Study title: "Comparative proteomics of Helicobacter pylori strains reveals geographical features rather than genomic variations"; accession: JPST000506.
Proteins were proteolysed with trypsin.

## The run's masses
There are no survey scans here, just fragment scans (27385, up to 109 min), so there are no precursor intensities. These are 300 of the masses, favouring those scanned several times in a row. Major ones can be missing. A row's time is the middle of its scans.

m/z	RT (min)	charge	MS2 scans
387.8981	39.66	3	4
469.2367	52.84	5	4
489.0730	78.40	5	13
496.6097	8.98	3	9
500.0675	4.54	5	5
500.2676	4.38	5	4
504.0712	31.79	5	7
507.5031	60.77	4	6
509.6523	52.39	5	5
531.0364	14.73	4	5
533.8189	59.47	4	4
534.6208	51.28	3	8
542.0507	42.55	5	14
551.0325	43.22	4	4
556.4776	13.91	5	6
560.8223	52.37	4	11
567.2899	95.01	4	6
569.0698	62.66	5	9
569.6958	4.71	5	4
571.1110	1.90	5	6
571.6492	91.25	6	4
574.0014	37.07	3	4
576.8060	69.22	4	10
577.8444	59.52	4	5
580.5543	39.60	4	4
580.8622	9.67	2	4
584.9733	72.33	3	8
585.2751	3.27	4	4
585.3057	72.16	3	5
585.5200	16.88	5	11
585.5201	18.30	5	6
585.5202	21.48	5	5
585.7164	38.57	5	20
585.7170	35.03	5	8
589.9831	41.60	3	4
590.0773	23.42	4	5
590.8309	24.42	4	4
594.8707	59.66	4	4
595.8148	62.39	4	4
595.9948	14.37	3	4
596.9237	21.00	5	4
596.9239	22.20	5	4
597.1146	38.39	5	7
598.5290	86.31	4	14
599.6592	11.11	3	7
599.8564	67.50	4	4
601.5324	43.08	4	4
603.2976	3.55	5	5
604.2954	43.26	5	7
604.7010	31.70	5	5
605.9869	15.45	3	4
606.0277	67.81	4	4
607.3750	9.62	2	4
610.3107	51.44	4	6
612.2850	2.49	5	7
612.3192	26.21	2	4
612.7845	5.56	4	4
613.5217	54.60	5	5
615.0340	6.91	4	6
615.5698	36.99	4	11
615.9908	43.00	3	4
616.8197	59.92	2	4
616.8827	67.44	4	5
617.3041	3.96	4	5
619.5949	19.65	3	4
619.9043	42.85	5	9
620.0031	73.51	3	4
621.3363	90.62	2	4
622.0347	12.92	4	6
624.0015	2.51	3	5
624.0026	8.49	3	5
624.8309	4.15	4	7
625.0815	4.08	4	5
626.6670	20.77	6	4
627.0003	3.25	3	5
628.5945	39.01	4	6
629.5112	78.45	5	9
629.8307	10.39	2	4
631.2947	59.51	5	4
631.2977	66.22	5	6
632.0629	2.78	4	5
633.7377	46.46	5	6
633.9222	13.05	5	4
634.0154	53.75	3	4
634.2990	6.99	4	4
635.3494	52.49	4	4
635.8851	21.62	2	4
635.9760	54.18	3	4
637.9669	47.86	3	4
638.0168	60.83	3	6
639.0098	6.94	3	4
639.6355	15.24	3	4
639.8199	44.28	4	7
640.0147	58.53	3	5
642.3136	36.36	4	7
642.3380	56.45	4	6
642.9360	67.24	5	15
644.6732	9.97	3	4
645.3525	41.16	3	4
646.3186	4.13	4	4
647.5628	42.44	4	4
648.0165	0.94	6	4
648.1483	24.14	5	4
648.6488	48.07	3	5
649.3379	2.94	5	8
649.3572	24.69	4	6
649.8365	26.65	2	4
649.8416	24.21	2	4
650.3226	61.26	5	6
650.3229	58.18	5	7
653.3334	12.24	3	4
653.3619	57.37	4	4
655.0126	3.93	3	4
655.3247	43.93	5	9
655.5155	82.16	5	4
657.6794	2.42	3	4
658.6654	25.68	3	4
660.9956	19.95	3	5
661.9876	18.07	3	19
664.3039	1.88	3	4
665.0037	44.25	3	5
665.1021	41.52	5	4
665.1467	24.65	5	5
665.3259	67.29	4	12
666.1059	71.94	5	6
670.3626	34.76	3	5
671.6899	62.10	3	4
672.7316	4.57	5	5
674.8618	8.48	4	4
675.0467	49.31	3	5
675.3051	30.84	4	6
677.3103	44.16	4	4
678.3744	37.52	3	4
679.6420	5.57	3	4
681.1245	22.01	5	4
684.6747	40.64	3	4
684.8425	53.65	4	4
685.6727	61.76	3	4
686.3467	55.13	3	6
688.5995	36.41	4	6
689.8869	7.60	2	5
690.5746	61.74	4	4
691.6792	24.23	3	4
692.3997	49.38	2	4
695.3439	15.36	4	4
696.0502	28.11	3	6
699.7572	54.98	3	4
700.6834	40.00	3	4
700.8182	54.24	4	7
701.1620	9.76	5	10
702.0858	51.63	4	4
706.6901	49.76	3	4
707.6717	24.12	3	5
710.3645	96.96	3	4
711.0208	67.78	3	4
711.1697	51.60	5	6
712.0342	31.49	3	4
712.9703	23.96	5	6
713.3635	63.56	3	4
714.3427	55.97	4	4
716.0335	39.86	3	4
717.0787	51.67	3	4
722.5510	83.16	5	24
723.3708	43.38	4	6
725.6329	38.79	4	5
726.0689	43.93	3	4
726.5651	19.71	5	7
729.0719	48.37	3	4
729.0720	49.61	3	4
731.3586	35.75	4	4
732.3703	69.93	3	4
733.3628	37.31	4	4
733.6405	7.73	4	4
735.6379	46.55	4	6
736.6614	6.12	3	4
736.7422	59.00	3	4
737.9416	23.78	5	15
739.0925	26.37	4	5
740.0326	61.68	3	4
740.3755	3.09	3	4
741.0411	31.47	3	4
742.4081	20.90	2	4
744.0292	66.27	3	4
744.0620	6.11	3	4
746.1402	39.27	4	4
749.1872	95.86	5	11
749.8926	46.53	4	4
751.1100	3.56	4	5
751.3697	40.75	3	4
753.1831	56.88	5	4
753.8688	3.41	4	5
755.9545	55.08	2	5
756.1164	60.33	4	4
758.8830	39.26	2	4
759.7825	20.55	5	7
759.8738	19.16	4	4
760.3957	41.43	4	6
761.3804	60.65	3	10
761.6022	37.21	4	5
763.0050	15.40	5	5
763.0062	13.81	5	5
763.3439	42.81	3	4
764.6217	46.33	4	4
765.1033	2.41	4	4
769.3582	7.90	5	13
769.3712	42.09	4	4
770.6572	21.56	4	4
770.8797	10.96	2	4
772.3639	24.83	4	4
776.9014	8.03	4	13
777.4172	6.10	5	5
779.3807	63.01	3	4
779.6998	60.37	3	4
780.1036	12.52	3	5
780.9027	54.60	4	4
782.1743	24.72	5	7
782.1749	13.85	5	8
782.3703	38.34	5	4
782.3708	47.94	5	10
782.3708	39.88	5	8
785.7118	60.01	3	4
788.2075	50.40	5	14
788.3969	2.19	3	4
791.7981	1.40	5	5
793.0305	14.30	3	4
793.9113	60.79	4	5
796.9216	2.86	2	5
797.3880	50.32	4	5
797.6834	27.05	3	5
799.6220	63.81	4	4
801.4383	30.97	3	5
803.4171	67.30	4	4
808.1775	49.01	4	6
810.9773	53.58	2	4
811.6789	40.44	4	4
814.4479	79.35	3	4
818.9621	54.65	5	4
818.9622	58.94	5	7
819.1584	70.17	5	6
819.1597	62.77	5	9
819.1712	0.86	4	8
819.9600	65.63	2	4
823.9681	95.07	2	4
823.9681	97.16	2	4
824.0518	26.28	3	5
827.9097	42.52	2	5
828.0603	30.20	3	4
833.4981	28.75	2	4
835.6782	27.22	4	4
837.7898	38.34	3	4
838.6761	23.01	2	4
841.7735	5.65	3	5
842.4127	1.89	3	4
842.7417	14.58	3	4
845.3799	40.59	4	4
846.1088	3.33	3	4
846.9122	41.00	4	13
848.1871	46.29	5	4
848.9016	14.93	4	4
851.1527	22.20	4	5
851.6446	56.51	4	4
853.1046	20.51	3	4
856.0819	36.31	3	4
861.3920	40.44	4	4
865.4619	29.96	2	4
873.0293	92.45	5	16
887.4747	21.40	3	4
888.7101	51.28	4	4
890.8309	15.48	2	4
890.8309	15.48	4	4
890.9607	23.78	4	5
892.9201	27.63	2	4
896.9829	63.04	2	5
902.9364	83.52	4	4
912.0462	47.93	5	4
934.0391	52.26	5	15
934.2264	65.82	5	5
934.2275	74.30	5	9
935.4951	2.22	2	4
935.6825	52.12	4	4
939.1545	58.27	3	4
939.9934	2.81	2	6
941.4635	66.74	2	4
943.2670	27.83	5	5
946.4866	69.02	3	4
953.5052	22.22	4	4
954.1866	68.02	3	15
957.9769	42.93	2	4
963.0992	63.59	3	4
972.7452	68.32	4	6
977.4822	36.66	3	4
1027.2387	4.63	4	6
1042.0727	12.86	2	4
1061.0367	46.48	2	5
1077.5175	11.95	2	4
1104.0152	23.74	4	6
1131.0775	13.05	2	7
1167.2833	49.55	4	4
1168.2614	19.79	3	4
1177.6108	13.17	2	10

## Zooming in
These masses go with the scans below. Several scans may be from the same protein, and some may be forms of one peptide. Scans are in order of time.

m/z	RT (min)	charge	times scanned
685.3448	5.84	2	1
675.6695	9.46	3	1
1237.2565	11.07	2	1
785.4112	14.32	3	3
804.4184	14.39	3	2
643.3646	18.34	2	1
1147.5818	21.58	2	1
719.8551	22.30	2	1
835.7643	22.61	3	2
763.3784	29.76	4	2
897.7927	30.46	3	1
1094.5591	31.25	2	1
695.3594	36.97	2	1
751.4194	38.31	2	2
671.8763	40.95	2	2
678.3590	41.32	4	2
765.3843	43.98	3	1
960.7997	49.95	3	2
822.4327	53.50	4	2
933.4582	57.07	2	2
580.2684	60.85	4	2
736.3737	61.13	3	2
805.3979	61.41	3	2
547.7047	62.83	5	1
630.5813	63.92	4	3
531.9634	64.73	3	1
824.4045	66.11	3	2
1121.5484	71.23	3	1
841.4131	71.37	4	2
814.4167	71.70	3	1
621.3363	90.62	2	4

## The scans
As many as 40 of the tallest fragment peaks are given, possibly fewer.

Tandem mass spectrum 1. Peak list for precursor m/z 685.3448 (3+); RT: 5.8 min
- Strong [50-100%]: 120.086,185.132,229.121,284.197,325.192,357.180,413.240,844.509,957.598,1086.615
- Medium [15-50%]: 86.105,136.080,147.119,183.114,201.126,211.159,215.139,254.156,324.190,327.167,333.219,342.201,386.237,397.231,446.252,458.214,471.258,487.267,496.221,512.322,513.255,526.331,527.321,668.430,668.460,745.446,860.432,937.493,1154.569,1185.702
Assigned peaks: none
Best candidate: unidentified

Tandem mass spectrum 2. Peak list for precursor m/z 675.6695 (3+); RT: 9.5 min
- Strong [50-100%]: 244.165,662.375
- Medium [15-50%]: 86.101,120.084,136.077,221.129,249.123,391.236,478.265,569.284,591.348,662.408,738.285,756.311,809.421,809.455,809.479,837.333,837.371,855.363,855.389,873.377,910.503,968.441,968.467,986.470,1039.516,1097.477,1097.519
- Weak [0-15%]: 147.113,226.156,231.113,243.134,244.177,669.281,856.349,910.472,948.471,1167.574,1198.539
Assigned peaks: 147.113 is y1, 226.156 is y2-H2O, 243.134 is LE internal, 244.165 is y2, 249.123 is a2, 391.236 is y3, 478.265 is y4, 591.348 is y5, 662.375 is y6, 669.281 is b5-H2O, 756.311 is b6-H2O, 809.421 is y14-H2O 2+, 809.455 is y7, 855.389 is b7-H2O, 873.377 is b7, 910.503 is y8, 948.471 is y16 2+, 968.467 is b8-H2O, 986.470 is b8, 1097.519 is b9-H2O, 1198.539 is b10-H2O
Best candidate: EFLC[+57.0215]HSVLETFALSFPK
Probability correct: 0.98
Other candidates: none close
Source protein: Dihydroorotase (pyrC, P56465)

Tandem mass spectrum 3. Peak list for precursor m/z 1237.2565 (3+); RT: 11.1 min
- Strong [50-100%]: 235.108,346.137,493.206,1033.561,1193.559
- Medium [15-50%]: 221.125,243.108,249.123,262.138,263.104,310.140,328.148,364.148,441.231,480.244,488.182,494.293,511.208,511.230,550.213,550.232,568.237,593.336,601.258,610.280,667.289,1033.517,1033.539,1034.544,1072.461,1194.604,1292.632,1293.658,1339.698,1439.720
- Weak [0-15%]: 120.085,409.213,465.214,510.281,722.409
Assigned peaks: none
Best candidate: no confident match

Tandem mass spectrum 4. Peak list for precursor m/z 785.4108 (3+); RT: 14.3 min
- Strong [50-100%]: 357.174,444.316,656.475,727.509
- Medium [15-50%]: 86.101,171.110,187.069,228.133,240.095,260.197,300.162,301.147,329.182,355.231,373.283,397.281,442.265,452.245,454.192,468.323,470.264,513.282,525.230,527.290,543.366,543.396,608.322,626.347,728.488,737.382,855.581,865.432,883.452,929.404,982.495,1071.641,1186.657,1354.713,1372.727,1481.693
Assigned peaks: 171.110 is b2, 228.133 is b3, 260.197 is y2, 329.182 is a4, 355.231 is ALVA internal, 357.174 is b4, 373.283 is y3, 397.281 is LVAL internal, 442.265 is a5, 444.316 is y4, 452.245 is b5-H2O, 470.264 is b5, 527.290 is b6, 543.396 is y5, 626.347 is b7, 656.475 is y6, 727.509 is y7, 737.382 is b8-H2O, 855.581 is y8, 865.432 is b9-H2O, 883.452 is b9, 1071.641 is y10, 1186.657 is y11, 1354.713 is y13-H2O, 1372.727 is y13, 1481.693 is b15-H2O
Best candidate: GLGEIGVEQVDADDTQALVALIK
Probability correct: 0.99
Other candidates: none close
Source protein: Saccharopine dehydrogenase family protein (F7218_02925, A0A0M0MVJ3)

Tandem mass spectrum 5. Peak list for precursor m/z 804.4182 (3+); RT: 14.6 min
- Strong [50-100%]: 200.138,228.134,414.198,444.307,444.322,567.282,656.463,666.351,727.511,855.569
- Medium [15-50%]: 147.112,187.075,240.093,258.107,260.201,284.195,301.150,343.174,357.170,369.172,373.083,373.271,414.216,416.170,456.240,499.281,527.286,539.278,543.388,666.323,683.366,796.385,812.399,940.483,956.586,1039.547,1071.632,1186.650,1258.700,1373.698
Assigned peaks: 147.112 is y1, 200.138 is a2, 228.134 is b2, 258.107 is EQ internal, 260.201 is y2, 284.195 is ALV internal, 301.150 is TQA internal, 414.198 is b4, 444.322 is y4, 527.286 is b5, 543.388 is y5, 656.463 is y6, 683.366 is b7, 727.511 is y7, 812.399 is b8, 855.569 is y8, 940.483 is b9, 1039.547 is b10, 1071.632 is y10, 1186.650 is y11
Best candidate: [+57.0215]-GLGEIGVEQVDADDTQALVALIK
Probability correct: 0.45
Other candidates: GLGE[+57.0215]IGVEQVDADDTQALVALIK (0.15); something unlisted (0.40)
The doubt is over which residue is modified.
Source protein: Saccharopine dehydrogenase family protein (F7218_02925, A0A0M0MVJ3), if the peptide is right

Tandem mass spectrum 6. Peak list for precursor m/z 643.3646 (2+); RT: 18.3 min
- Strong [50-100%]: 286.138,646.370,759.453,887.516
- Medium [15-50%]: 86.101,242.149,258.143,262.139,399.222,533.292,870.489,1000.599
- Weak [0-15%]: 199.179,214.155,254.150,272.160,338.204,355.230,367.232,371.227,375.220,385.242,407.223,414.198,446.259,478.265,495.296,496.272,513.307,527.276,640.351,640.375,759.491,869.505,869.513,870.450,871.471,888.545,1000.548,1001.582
Assigned peaks: 214.155 is IQ-CO internal, 242.149 is IQ internal, 254.150 is ISA-H2O internal, 258.143 is a3, 262.139 is y2, 272.160 is ISA internal, 286.138 is b3, 355.230 is LIQ internal, 371.227 is y7-H2O 2+, 375.220 is y3, 385.242 is LISA internal, 399.222 is b4, 446.259 is y4, 527.276 is b5, 533.292 is y5, 640.375 is b6, 646.370 is y6, 759.453 is y7, 869.513 is y8-H2O, 870.489 is y8-NH3, 887.516 is y8, 1000.599 is y9
Best candidate: DGLIQLISAIDK
Probability correct: 0.99
Other candidates: none close
Source protein: a variant or close relative of Ribosomal protein uS12 methylthiotransferase RimO (rimO, Q9ZLA9)

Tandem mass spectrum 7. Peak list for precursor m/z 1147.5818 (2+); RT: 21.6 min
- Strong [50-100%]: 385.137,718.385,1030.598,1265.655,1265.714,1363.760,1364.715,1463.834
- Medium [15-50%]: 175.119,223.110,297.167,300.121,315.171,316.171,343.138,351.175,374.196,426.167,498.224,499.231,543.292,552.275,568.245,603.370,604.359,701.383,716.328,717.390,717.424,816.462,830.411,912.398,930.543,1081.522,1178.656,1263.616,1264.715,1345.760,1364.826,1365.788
Assigned peaks: 175.119 is y1, 315.171 is b3, 498.224 is b5-NH3, 603.370 is y5, 816.462 is y7, 912.398 is b9-H2O, 1030.598 is y9, 1264.715 is y11, 1265.714 is y11 isotope, 1345.760 is y12-H2O, 1363.760 is y12
Best candidate: LNSAEDNSVVSFTLVNPFALR selected as M+1
Probability correct: 0.80
Other candidates: LNSAEDDSVVSFTLVNPFALR (0.10)
The fragments do not clearly separate these candidates.
Source protein: a variant or close relative of Flagellar assembly factor FliW (fliW_1, A0A7G1HQK0), if the peptide is right

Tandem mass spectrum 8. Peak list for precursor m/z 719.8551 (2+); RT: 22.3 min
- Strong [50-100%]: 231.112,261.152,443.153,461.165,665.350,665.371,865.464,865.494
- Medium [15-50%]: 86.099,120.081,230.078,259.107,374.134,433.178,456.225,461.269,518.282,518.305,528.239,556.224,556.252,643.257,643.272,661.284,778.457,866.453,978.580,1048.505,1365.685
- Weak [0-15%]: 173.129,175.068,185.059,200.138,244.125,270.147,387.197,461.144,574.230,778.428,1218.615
Assigned peaks: 120.081 is imm F, 231.112 is a2, 244.125 is y2-NH3, 259.107 is b2, 261.152 is y2, 374.134 is b3, 443.153 is b4-H2O, 461.165 is b4, 461.269 is y4, 643.272 is b6-H2O, 661.284 is b6, 665.371 is y6, 778.457 is y7, 865.464 is y8, 978.580 is y9
Best candidate: [-17.0265]-QFDSLSLFGSINK
Probability correct: 0.99
Other candidates: none close
Source protein: YhdP central domain-containing protein (DD776_03245, A0A496JHZ4)

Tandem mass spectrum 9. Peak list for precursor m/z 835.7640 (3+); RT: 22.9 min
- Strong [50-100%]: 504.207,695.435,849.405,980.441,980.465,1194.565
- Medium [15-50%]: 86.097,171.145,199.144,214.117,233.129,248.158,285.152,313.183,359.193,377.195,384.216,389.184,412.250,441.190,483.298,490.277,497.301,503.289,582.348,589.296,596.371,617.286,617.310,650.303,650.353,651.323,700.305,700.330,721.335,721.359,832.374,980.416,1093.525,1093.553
Assigned peaks: 86.097 is imm L/I, 171.145 is a2, 199.144 is b2, 248.158 is y2, 285.152 is NVA internal, 313.183 is VVN internal, 359.193 is y3-H2O, 377.195 is y3, 412.250 is b4, 490.277 is y4, 504.207 is PYQD internal, 582.348 is b6, 617.286 is PYQDL internal, 650.303 is y5, 695.435 is b7, 721.359 is y6, 832.374 is y7-NH3, 849.405 is y7, 980.465 is y8, 1093.525 is y9, 1194.565 is y10
Best candidate: VVVNVALPYQDLTIMQAC[+57.0215]LETK
Probability correct: 0.90
Other candidates: none close
Source protein: a variant or close relative of Saccharopine dehydrogenase family protein (F7218_02925, A0A0M0MVJ3)

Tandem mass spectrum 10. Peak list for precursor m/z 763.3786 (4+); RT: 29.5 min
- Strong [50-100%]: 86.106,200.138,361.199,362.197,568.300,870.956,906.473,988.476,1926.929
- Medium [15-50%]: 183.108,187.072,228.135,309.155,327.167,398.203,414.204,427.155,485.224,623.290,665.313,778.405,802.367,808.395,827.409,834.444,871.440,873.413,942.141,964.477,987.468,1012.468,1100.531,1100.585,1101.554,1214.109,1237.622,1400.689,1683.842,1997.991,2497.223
Assigned peaks: 187.072 is AD internal, 200.138 is a2, 228.135 is b2, 309.155 is PTQ-H2O internal, 327.167 is PTQ internal, 361.199 is y2, 398.203 is PTQA internal, 623.290 is y4, 665.313 is b7-NH3, 778.405 is b8-NH3, 834.444 is b9-H2O, 870.956 is y14 2+, 906.473 is y15 2+, 987.468 is y7, 1100.585 is y8, 1237.622 is y9, 1400.689 is y10, 1683.842 is y13, 1926.929 is y16, 1997.991 is y17, 2497.223 is y24
Best candidate: NIPTQAGLGGGSADAGGLLYHLNHIFDWR
Probability correct: 0.90
Other candidates: none close
Source protein: 4-(cytidine 5'-diphospho)-2-C-methyl-D-erythritol kinase (B0X41_00905, A0AB36KHN4)

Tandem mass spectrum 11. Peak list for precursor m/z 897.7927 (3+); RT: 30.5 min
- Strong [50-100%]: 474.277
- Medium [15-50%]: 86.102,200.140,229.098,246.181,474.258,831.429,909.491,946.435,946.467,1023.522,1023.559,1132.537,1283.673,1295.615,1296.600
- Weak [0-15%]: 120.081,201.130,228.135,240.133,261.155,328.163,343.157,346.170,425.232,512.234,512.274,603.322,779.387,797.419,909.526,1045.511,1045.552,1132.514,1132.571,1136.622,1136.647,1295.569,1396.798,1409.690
Assigned peaks: 120.081 is imm F, 200.140 is a2, 228.135 is b2, 246.181 is y2, 474.277 is y4, 512.274 is b9 2+, 603.322 is y5, 831.429 is y7, 909.491 is b8, 946.467 is y8, 1023.559 is b9, 1045.511 is y9, 1132.571 is y10, 1136.622 is b10, 1295.615 is y11, 1396.798 is b12
Best candidate: NIEKPVLDNIFLYSVDDLEPMVK
Probability correct: 0.99
Other candidates: none close
Source protein: Glutamyl-tRNA reductase (hemA, A0A7K1NYX9)

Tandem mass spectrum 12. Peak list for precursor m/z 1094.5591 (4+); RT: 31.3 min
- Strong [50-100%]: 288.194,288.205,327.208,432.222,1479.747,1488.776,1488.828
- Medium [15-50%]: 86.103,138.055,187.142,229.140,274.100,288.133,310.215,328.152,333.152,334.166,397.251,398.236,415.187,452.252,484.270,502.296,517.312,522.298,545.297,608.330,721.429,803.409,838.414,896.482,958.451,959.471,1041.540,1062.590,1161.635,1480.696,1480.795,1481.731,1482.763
Assigned peaks: none
Best candidate: no confident match

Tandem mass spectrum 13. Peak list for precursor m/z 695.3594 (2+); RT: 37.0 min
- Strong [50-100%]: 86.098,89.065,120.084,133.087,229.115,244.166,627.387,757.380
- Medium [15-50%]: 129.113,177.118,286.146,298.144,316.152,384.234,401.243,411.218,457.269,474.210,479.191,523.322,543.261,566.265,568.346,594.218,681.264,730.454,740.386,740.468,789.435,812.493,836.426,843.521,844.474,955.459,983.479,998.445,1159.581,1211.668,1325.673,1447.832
Assigned peaks: none
Best candidate: unidentified

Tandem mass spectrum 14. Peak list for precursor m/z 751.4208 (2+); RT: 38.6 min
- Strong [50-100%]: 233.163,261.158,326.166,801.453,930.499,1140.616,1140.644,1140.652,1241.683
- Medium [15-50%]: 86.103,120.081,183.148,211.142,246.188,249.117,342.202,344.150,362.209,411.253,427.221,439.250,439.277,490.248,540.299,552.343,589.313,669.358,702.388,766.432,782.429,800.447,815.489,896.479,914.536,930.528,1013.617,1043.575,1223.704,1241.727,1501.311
Assigned peaks: 120.081 is imm F, 183.148 is PI-CO internal, 211.142 is PI internal, 233.163 is a2, 261.158 is b2, 342.202 is IDI internal, 362.209 is b3, 439.250 is PIDI internal, 490.248 is y4, 589.313 is y5, 669.358 is b6-H2O, 702.388 is y6, 782.429 is b7-H2O, 800.447 is b7, 815.489 is y7, 930.528 is y8, 1043.575 is y9, 1140.652 is y10, 1223.704 is y11-H2O, 1241.683 is y11
Best candidate: IFTPIDIIVDEVK
Probability correct: 0.99
Other candidates: none close
Source protein: YhdP central domain-containing protein (DD776_03245, A0A496JHZ4)

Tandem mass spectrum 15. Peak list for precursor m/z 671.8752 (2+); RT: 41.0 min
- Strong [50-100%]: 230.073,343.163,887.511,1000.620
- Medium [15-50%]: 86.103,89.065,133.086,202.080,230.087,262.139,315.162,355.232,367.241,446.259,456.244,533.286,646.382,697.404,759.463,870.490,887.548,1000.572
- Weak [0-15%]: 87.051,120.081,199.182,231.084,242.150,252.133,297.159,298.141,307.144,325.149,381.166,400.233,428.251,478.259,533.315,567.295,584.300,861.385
Relative to scan 6, this peptide measures about 57.02 Da heavier. Shared peaks include scan 6's y2, y4, y5, y6, y7, y8 and y9. Moved by the same mass: that scan's b3 to 343.163, b4 to 456.244, b5 to 584.300.
Assigned peaks: 202.080 is a2, 230.073 is b2, 242.150 is IQ internal, 262.139 is y2, 315.162 is a3, 325.149 is b3-H2O, 343.163 is b3, 355.232 is LIQ internal, 428.251 is y4-H2O, 446.259 is y4, 456.244 is b4, 533.286 is y5, 584.300 is b5, 646.382 is y6, 759.463 is y7, 870.490 is y8-NH3, 887.511 is y8, 1000.620 is y9
Best candidate: [+57.0215]-DGLIQLISAIDK
Probability correct: 0.65
Other candidates: D[+57.0215]GLIQLISAIDK (0.05); something unlisted (0.30)
The doubt is over which residue is modified.
Source protein: a variant or close relative of Ribosomal protein uS12 methylthiotransferase RimO (rimO, Q9ZLA9), if the peptide is right

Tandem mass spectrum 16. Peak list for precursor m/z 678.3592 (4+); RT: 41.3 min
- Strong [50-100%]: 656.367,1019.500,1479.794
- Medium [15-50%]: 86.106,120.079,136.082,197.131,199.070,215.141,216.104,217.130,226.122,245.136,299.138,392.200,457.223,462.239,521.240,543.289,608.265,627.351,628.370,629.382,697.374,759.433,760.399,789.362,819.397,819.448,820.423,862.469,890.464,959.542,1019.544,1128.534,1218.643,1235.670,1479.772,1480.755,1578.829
Assigned peaks: 120.079 is imm F, 521.240 is PFFE internal, 543.289 is b5, 656.367 is b6, 759.433 is y6, 819.448 is b7, 890.464 is b8, 959.542 is y8, 1019.500 is b9, 1019.544 is y17-NH3 2+, 1218.643 is b21 2+, 1235.670 is y10, 1479.794 is y12, 1578.829 is y13
Best candidate: LRESGIYAEIVPFFESIENIQKK
Probability correct: 0.99
Other candidates: none close
Source protein: GMP synthase [glutamine-hydrolyzing] (guaA, A0ABD7CDR7)

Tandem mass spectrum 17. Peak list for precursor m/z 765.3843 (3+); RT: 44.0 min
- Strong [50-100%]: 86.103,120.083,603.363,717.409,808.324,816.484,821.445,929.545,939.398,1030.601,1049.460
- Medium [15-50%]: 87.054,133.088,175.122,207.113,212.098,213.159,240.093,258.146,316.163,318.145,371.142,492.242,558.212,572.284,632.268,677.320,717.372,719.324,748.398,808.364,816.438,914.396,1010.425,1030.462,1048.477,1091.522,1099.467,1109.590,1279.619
Assigned peaks: 87.054 is imm N, 120.083 is imm F, 175.122 is y1, 603.363 is y5, 717.409 is y6, 816.484 is y7, 929.545 is y8, 1030.462 is b10, 1030.601 is y9
Best candidate: LNSAEDDSVVSFTLVNPFALR
Probability correct: 0.90
Other candidates: none close
Source protein: Flagellar assembly factor FliW (fliW_1, A0A7G1HQK0)

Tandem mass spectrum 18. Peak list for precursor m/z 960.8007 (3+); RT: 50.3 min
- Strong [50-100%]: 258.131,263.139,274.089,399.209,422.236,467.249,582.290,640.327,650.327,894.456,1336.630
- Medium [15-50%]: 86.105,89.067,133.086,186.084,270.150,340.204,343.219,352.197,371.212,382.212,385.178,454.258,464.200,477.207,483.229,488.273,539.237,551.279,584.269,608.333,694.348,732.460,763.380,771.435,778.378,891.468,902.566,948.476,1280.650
Assigned peaks: 258.131 is b2, 382.212 is y6 2+, 640.327 is y11 2+, 650.327 is y5, 948.476 is y8, 1336.630 is y12
Best candidate: AWGLSSTPGNVVDIFGPSFNAINEM[+15.9949]IK
Probability correct: 0.60
Other candidates: something unlisted (0.40)
Source protein: Outer membrane protein (ECC12_04940, A0A438PSU6), if the peptide is right

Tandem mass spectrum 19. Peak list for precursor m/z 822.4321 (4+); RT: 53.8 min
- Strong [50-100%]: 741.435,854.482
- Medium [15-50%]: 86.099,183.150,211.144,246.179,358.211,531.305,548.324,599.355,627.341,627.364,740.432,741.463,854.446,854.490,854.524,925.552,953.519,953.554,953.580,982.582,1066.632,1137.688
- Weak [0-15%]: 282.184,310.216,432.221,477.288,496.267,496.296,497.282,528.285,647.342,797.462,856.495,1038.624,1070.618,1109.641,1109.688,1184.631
Assigned peaks: 86.099 is imm L/I, 183.150 is PI-CO internal, 211.144 is PI internal, 246.179 is y2, 358.211 is PIF internal, 477.288 is b10 2+, 528.285 is b5, 531.305 is y5, 627.364 is b6, 740.432 is b7, 741.463 is y7, 797.462 is b8, 854.482 is b9, 854.524 is y8, 925.552 is a10, 953.554 is b10, 982.582 is y10, 1066.632 is b11, 1137.688 is b12, 1184.631 is y12
Best candidate: [+57.0215]-RSGGIVIGGVIAPIFFATC[+57.0215]EDSGALPIVADVK
Probability correct: 0.35
Other candidates: something unlisted (0.65)
Source protein: Aconitate hydratase B (acnB, Q9ZL64), if the peptide is right

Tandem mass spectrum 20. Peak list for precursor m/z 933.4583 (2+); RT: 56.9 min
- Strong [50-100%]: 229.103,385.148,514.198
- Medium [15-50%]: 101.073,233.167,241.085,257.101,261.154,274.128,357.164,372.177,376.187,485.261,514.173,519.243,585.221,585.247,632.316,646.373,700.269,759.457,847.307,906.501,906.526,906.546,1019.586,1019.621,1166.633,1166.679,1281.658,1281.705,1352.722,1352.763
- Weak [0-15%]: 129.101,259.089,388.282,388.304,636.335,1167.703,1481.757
Assigned peaks: 129.101 is y1-H2O, 357.164 is a3, 372.177 is IEE internal, 376.187 is DFI internal, 385.148 is b3, 485.261 is IEEL internal, 514.198 is b4, 519.243 is FIEE internal, 646.373 is y5, 700.269 is b6, 759.457 is y6, 906.526 is y7, 1019.621 is y8, 1166.679 is y9, 1281.705 is y10, 1352.763 is y11
Best candidate: C[+57.0215]LQ[-17.0265]EADFIFIEELKK
Probability correct: 0.75
Other candidates: something unlisted (0.25)
Source protein: GMP synthase [glutamine-hydrolyzing] (guaA, A0ABD7CDR7), if the peptide is right

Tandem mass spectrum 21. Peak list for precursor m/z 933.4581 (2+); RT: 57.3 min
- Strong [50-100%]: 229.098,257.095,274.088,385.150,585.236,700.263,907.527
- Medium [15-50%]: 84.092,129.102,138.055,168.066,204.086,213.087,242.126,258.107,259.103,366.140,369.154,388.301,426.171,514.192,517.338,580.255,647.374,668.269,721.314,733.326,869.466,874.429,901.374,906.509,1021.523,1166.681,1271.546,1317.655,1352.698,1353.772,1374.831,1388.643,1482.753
Assigned peaks: 129.102 is y1-H2O, 229.098 is a2, 257.095 is b2, 385.150 is b3, 514.192 is b4, 517.338 is y4, 585.236 is b5, 700.263 is b6, 1166.681 is y9
Best candidate: C[+39.9949]LQEADFIFIEELKK
Probability correct: 0.40
Other candidates: something unlisted (0.60)
Source protein: GMP synthase [glutamine-hydrolyzing] (guaA, A0ABD7CDR7), if the peptide is right

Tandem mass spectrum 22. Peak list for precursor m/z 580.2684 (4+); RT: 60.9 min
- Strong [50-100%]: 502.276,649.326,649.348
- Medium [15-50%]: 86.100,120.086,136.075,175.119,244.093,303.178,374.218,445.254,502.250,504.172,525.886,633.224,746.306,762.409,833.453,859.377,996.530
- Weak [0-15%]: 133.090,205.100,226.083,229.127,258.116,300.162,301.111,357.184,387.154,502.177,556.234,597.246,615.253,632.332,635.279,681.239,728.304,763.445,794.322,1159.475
Assigned peaks: 136.075 is imm Y, 175.119 is y1, 205.100 is FG internal, 226.083 is NE-H2O internal, 229.127 is y2-NH3, 244.093 is NE internal, 303.178 is y3, 357.184 is y4-NH3, 374.218 is y4, 387.154 is EQE internal, 445.254 is y5, 502.177 is DEQE internal, 502.276 is y6, 504.172 is b4, 633.224 is b5, 649.348 is y7, 728.304 is b6-H2O, 746.306 is b6, 833.453 is y9, 859.377 is b7, 996.530 is y10, 1159.475 is b10
Best candidate: MDEQELINEGYYAIFGAAGAR
Probability correct: 0.99
Other candidates: none close
Source protein: Aconitate hydratase B (acnB, Q9ZL64)

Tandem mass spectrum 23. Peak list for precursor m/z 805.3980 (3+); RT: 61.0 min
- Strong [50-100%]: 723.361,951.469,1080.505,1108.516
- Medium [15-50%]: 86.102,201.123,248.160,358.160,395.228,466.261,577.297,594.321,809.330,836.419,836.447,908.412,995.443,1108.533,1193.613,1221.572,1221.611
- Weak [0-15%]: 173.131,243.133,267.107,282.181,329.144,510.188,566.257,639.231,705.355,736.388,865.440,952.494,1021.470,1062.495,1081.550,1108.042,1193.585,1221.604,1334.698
Assigned peaks: 173.131 is a2, 201.123 is b2, 243.133 is IE internal, 248.160 is y2, 267.107 is EH internal, 282.181 is b3-H2O, 329.144 is EQA internal, 358.160 is LED internal, 395.228 is y3, 466.261 is y4, 577.297 is y5-NH3, 594.321 is y5, 705.355 is y6-H2O, 723.361 is y6, 736.388 is b7, 836.447 is y7, 865.440 is b8, 951.469 is y8, 1062.495 is y9-H2O, 1080.505 is y9, 1108.533 is b10, 1193.613 is y10, 1221.611 is b11, 1334.698 is b12
Best candidate: LSVGIEHEQDLLEDLEQAFTK
Probability correct: 0.99
Other candidates: none close
Source protein: a variant or close relative of Cystathionine gamma-synthase (metB, P56069)

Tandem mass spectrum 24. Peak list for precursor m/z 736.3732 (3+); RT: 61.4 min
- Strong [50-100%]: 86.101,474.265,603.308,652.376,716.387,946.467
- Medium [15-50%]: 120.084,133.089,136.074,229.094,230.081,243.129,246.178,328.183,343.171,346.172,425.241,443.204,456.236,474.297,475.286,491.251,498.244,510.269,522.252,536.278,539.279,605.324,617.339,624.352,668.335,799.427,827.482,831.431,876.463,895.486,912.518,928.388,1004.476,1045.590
Relative to scan 11, this peptide measures about 484.26 Da lighter. Recurring here: scan 11's y2, y5, y7 and y8. Shifted by that mass: that scan's b8 to 425.241 (b4 here), b10 to 652.376 (b6 here).
Assigned peaks: 120.084 is imm F, 136.074 is imm Y, 246.178 is y2, 425.241 is b4, 522.252 is b5-NH3, 539.279 is b5, 603.308 is y5, 652.376 is b6, 799.427 is b7, 831.431 is y7, 895.486 is b8-NH3, 912.518 is b8, 946.467 is y8
Best candidate: PVLDNIFLYSVDDLEPMVK
Probability correct: 0.99
Other candidates: none close
Source protein: Glutamyl-tRNA reductase (hemA, A0A7K1NYX9)

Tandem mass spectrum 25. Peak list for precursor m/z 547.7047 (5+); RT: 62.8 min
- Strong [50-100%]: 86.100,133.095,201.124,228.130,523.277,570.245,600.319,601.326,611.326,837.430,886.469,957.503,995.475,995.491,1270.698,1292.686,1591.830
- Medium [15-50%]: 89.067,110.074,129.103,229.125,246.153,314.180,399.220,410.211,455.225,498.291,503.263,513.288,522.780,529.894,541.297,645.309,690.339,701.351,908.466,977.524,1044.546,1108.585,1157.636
Assigned peaks: 129.103 is y1-H2O, 399.220 is LGLD internal, 410.211 is b4-H2O, 503.263 is y4, 522.780 is y10 2+, 523.277 is b5-H2O, 541.297 is b5, 600.319 is y5, 886.469 is y8, 957.503 is y9, 1044.546 is y10, 1157.636 is y11, 1270.698 is y12
Best candidate: EALNIAQNLGLDLVLISASAKPPVC[+57.0215]K
Probability correct: 0.90
Other candidates: none close
Source protein: Translation initiation factor IF-3 (infC, A0A3N5DH97)

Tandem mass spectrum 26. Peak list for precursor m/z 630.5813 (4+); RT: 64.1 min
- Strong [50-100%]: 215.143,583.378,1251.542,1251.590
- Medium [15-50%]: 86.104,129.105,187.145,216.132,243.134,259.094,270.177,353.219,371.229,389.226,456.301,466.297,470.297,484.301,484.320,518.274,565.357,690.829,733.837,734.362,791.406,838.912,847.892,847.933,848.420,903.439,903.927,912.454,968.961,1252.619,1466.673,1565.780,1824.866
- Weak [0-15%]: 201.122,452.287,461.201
Assigned peaks: 129.105 is y1-H2O, 187.145 is a2, 215.143 is b2, 259.094 is EE internal, 371.229 is y3-H2O, 466.297 is b5-H2O, 484.320 is b5, 518.274 is y4, 583.378 is b6, 791.406 is y6, 838.912 is y14-H2O 2+, 847.933 is y14 2+, 903.439 is y15-H2O 2+, 903.927 is y15-NH3 2+, 912.454 is y15 2+, 1251.590 is y10, 1565.780 is y13
Best candidate: TLLGVVLEEVSKPSFEC[+57.0215]LELEK
Probability correct: 0.90
Other candidates: none close
Source protein: Replication restart protein PriA (priA, O25149)

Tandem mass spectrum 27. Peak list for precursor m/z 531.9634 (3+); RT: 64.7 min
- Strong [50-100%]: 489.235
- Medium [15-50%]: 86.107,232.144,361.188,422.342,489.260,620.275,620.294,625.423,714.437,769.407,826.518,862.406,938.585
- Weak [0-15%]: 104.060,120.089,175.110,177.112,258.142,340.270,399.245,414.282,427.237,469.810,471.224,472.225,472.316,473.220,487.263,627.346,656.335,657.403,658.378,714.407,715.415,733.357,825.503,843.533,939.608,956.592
Assigned peaks: none
Best candidate: no peptide assigned

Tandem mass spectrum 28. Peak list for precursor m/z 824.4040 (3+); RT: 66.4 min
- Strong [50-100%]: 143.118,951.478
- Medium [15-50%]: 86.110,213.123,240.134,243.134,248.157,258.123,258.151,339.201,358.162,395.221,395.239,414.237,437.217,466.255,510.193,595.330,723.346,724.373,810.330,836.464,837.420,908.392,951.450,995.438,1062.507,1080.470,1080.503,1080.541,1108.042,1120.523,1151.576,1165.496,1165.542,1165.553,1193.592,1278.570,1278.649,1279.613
Assigned peaks: 143.118 is a1, 240.134 is b2-H2O, 243.134 is IE internal, 248.157 is y2, 339.201 is b3-H2O, 358.162 is LED internal, 395.221 is y3, 414.237 is b4, 437.217 is GIEH internal, 510.193 is HEQD internal, 836.464 is y7, 951.478 is y8, 1062.507 is y9-H2O, 1080.503 is y9, 1165.553 is b10, 1193.592 is y10, 1278.649 is b11
Best candidate: [+57.0215]-LSVGIEHEQDLLEDLEQAFTK
Probability correct: 0.40
Other candidates: something unlisted (0.60)
Source protein: a variant or close relative of Cystathionine gamma-synthase (metB, P56069), if the peptide is right

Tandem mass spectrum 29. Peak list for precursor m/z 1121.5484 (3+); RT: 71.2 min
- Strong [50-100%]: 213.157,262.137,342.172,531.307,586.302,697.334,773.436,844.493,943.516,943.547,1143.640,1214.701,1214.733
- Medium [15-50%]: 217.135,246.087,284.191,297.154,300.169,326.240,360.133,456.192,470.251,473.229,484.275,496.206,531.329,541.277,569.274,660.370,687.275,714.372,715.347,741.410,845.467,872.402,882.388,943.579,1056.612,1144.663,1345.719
Assigned peaks: 213.157 is IV internal, 217.135 is a2, 262.137 is y2, 360.133 is MNN internal, 456.192 is b4-NH3, 531.307 is y5, 569.274 is b5-NH3, 586.302 is b5, 697.334 is b6-NH3, 714.372 is b6, 773.436 is y7, 844.493 is y8, 943.547 is y9, 1056.612 is y10, 1143.640 is y11, 1214.701 is y12, 1345.719 is y13
Best candidate: LMNNLQGQC[+57.0215]TSNINSITQMASIVALEGLVDK
Probability correct: 0.90
Other candidates: none close
Source protein: a variant or close relative of Aminotransferase (HG562_03555, A0AAE7P6M9)

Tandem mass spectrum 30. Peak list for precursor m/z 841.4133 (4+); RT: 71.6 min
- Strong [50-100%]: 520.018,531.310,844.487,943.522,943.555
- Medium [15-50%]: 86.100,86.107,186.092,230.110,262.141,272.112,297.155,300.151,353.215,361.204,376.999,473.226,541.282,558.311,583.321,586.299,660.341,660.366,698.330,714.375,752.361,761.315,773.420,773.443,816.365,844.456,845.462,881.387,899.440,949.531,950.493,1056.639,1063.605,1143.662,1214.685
Same neutral mass as scan 29, at another charge and at about the same time. Shared peaks include that scan's b6, y2, y5, y7, y8, y9, y11 and y12.
Assigned peaks: 262.141 is y2, 361.204 is y3, 473.226 is b4, 531.310 is y5, 558.311 is a5, 586.299 is b5, 660.366 is y6, 714.375 is b6, 773.443 is y7, 844.456 is y16 2+, 844.487 is y8, 899.440 is b8, 943.555 is y9, 1056.639 is y10, 1143.662 is y11, 1214.685 is y12
Best candidate: LMNNLQGQC[+57.0215]TSNINSITQMASIVALEGLVDK
Probability correct: 0.99
Other candidates: none close
Source protein: a variant or close relative of Aminotransferase (HG562_03555, A0AAE7P6M9)

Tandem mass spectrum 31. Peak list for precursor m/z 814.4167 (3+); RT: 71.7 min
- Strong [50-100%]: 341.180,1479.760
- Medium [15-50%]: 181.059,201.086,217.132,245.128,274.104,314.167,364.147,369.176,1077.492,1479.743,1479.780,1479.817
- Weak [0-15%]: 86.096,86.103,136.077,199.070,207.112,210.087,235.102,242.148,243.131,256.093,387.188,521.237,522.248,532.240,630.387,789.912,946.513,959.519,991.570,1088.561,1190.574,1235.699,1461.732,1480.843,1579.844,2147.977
Relative to scan 16, this peptide measures about 269.18 Da lighter. Recurring here: scan 16's y12. Moved by the same mass: that scan's b5 to 274.104 (b3 here), b6 to 387.188 (b4 here).
Assigned peaks: 86.096 is imm L/I, 136.077 is imm Y, 199.070 is b2-H2O, 256.093 is b3-H2O, 274.104 is b3, 369.176 is b4-H2O, 387.188 is b4, 521.237 is PFFE internal, 532.240 is b5-H2O, 946.513 is y16 2+, 1479.780 is y12
Best candidate: ESGIYAEIVPFFESIENIQKK
Probability correct: 0.90
Other candidates: none close
Source protein: GMP synthase [glutamine-hydrolyzing] (guaA, A0ABD7CDR7)

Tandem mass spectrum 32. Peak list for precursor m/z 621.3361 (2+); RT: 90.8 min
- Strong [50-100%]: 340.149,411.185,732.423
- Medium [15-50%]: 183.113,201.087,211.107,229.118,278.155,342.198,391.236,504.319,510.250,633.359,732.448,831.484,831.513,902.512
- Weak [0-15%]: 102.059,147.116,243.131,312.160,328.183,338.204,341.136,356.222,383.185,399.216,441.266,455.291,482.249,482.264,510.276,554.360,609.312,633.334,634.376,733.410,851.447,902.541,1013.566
Assigned peaks: 147.116 is y1, 183.113 is a2, 201.087 is EA internal, 211.107 is b2, 229.118 is VE internal, 243.131 is EI internal, 278.155 is y2, 312.160 is a3, 328.183 is VVE internal, 340.149 is b3, 342.198 is VEI internal, 391.236 is y3, 411.185 is b4, 441.266 is VVEI internal, 504.319 is y4, 510.250 is b5, 609.312 is b6, 633.359 is y5, 732.423 is y6, 831.513 is y7, 851.447 is b8, 902.541 is y8, 1013.566 is y9-H2O
Best candidate: [-17.0265]-QVEAVVEILMK
Probability correct: 0.99
Other candidates: none close
Source protein: Aconitate hydratase B (acnB, Q9ZL64)

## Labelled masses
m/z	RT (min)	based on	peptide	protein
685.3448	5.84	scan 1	no label	-
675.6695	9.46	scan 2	EFLC[+57.0215]HSVLETFALSFPK	pyrC
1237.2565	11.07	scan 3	no label	-
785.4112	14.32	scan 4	GLGEIGVEQVDADDTQALVALIK	Saccharopine dehydrogenase family protein (A0A0M0MVJ3)
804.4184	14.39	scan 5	[+57.0215]-GLGEIGVEQVDADDTQALVALIK (only a guess)	Saccharopine dehydrogenase family protein (A0A0M0MVJ3), if the peptide is right
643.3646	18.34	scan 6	DGLIQLISAIDK	a variant or close relative of rimO
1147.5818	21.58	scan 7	LNSAEDNSVVSFTLVNPFALR selected as M+1 (uncertain)	a variant or close relative of Flagellar assembly factor FliW (A0A7G1HQK0), if the peptide is right
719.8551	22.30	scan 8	[-17.0265]-QFDSLSLFGSINK	YhdP central domain-containing protein (A0A496JHZ4)
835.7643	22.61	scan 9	VVVNVALPYQDLTIMQAC[+57.0215]LETK	a variant or close relative of Saccharopine dehydrogenase family protein (A0A0M0MVJ3)
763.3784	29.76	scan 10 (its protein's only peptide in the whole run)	NIPTQAGLGGGSADAGGLLYHLNHIFDWR	4-(cytidine 5'-diphospho)-2-C-methyl-D-erythritol kinase (A0AB36KHN4) (rests on one peptide)
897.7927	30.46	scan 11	NIEKPVLDNIFLYSVDDLEPMVK	hemA
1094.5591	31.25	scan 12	no label	-
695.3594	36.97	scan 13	no label	-
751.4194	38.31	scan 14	IFTPIDIIVDEVK	YhdP central domain-containing protein (A0A496JHZ4)
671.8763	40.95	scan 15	[+57.0215]-DGLIQLISAIDK (uncertain)	a variant or close relative of rimO, if the peptide is right
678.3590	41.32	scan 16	LRESGIYAEIVPFFESIENIQKK	guaA
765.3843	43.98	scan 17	LNSAEDDSVVSFTLVNPFALR	Flagellar assembly factor FliW (A0A7G1HQK0)
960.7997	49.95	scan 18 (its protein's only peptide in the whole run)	AWGLSSTPGNVVDIFGPSFNAINEM[+15.9949]IK (uncertain)	Outer membrane protein (A0A438PSU6), if the peptide is right (rests on one peptide)
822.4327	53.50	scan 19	[+57.0215]-RSGGIVIGGVIAPIFFATC[+57.0215]EDSGALPIVADVK (only a guess)	acnB, if the peptide is right
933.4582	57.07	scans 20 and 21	C[+57.0215]LQ[-17.0265]EADFIFIEELKK (uncertain)	guaA, if the peptide is right
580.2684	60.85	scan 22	MDEQELINEGYYAIFGAAGAR	acnB
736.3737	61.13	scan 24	PVLDNIFLYSVDDLEPMVK	hemA
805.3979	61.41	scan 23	LSVGIEHEQDLLEDLEQAFTK	a variant or close relative of metB
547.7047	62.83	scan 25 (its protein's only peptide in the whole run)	EALNIAQNLGLDLVLISASAKPPVC[+57.0215]K	infC (rests on one peptide)
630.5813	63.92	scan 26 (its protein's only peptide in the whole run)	TLLGVVLEEVSKPSFEC[+57.0215]LELEK	priA (rests on one peptide)
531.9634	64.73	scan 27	no label	-
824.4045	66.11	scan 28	[+57.0215]-LSVGIEHEQDLLEDLEQAFTK (only a guess)	a variant or close relative of metB, if the peptide is right
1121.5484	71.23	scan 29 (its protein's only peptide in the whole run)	LMNNLQGQC[+57.0215]TSNINSITQMASIVALEGLVDK	a variant or close relative of Aminotransferase (A0AAE7P6M9) (rests on one peptide)
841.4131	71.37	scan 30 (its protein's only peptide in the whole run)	LMNNLQGQC[+57.0215]TSNINSITQMASIVALEGLVDK	a variant or close relative of Aminotransferase (A0AAE7P6M9) (rests on one peptide)
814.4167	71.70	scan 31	ESGIYAEIVPFFESIENIQKK	guaA
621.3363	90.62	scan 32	[-17.0265]-QVEAVVEILMK	acnB

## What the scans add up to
- Scans 4 and 9: 2 peptides of Saccharopine dehydrogenase family protein (F7218_02925, A0A0M0MVJ3) or of its close relatives. Scan 5 may belong here too.
- Scans 8 and 14: 2 peptides of YhdP central domain-containing protein (DD776_03245, A0A496JHZ4). These scans cover residues 621-633 and 957-969 of its 979 residues.
- Scans 11 and 24: 2 peptides of Glutamyl-tRNA reductase (hemA, A0A7K1NYX9). These scans cover residues 296-318 of its 449 residues.
- Scans 16 and 31: 2 peptides of GMP synthase [glutamine-hydrolyzing] (guaA, A0ABD7CDR7). These scans cover residues 19-41 of its 508 residues. Scans 20 and 21 may belong here too.
- Scans 22 and 32: 2 peptides of Aconitate hydratase B (acnB, Q9ZL64). These scans cover residues 29-39 and 740-760 of its 852 residues. Scan 19 may belong here too.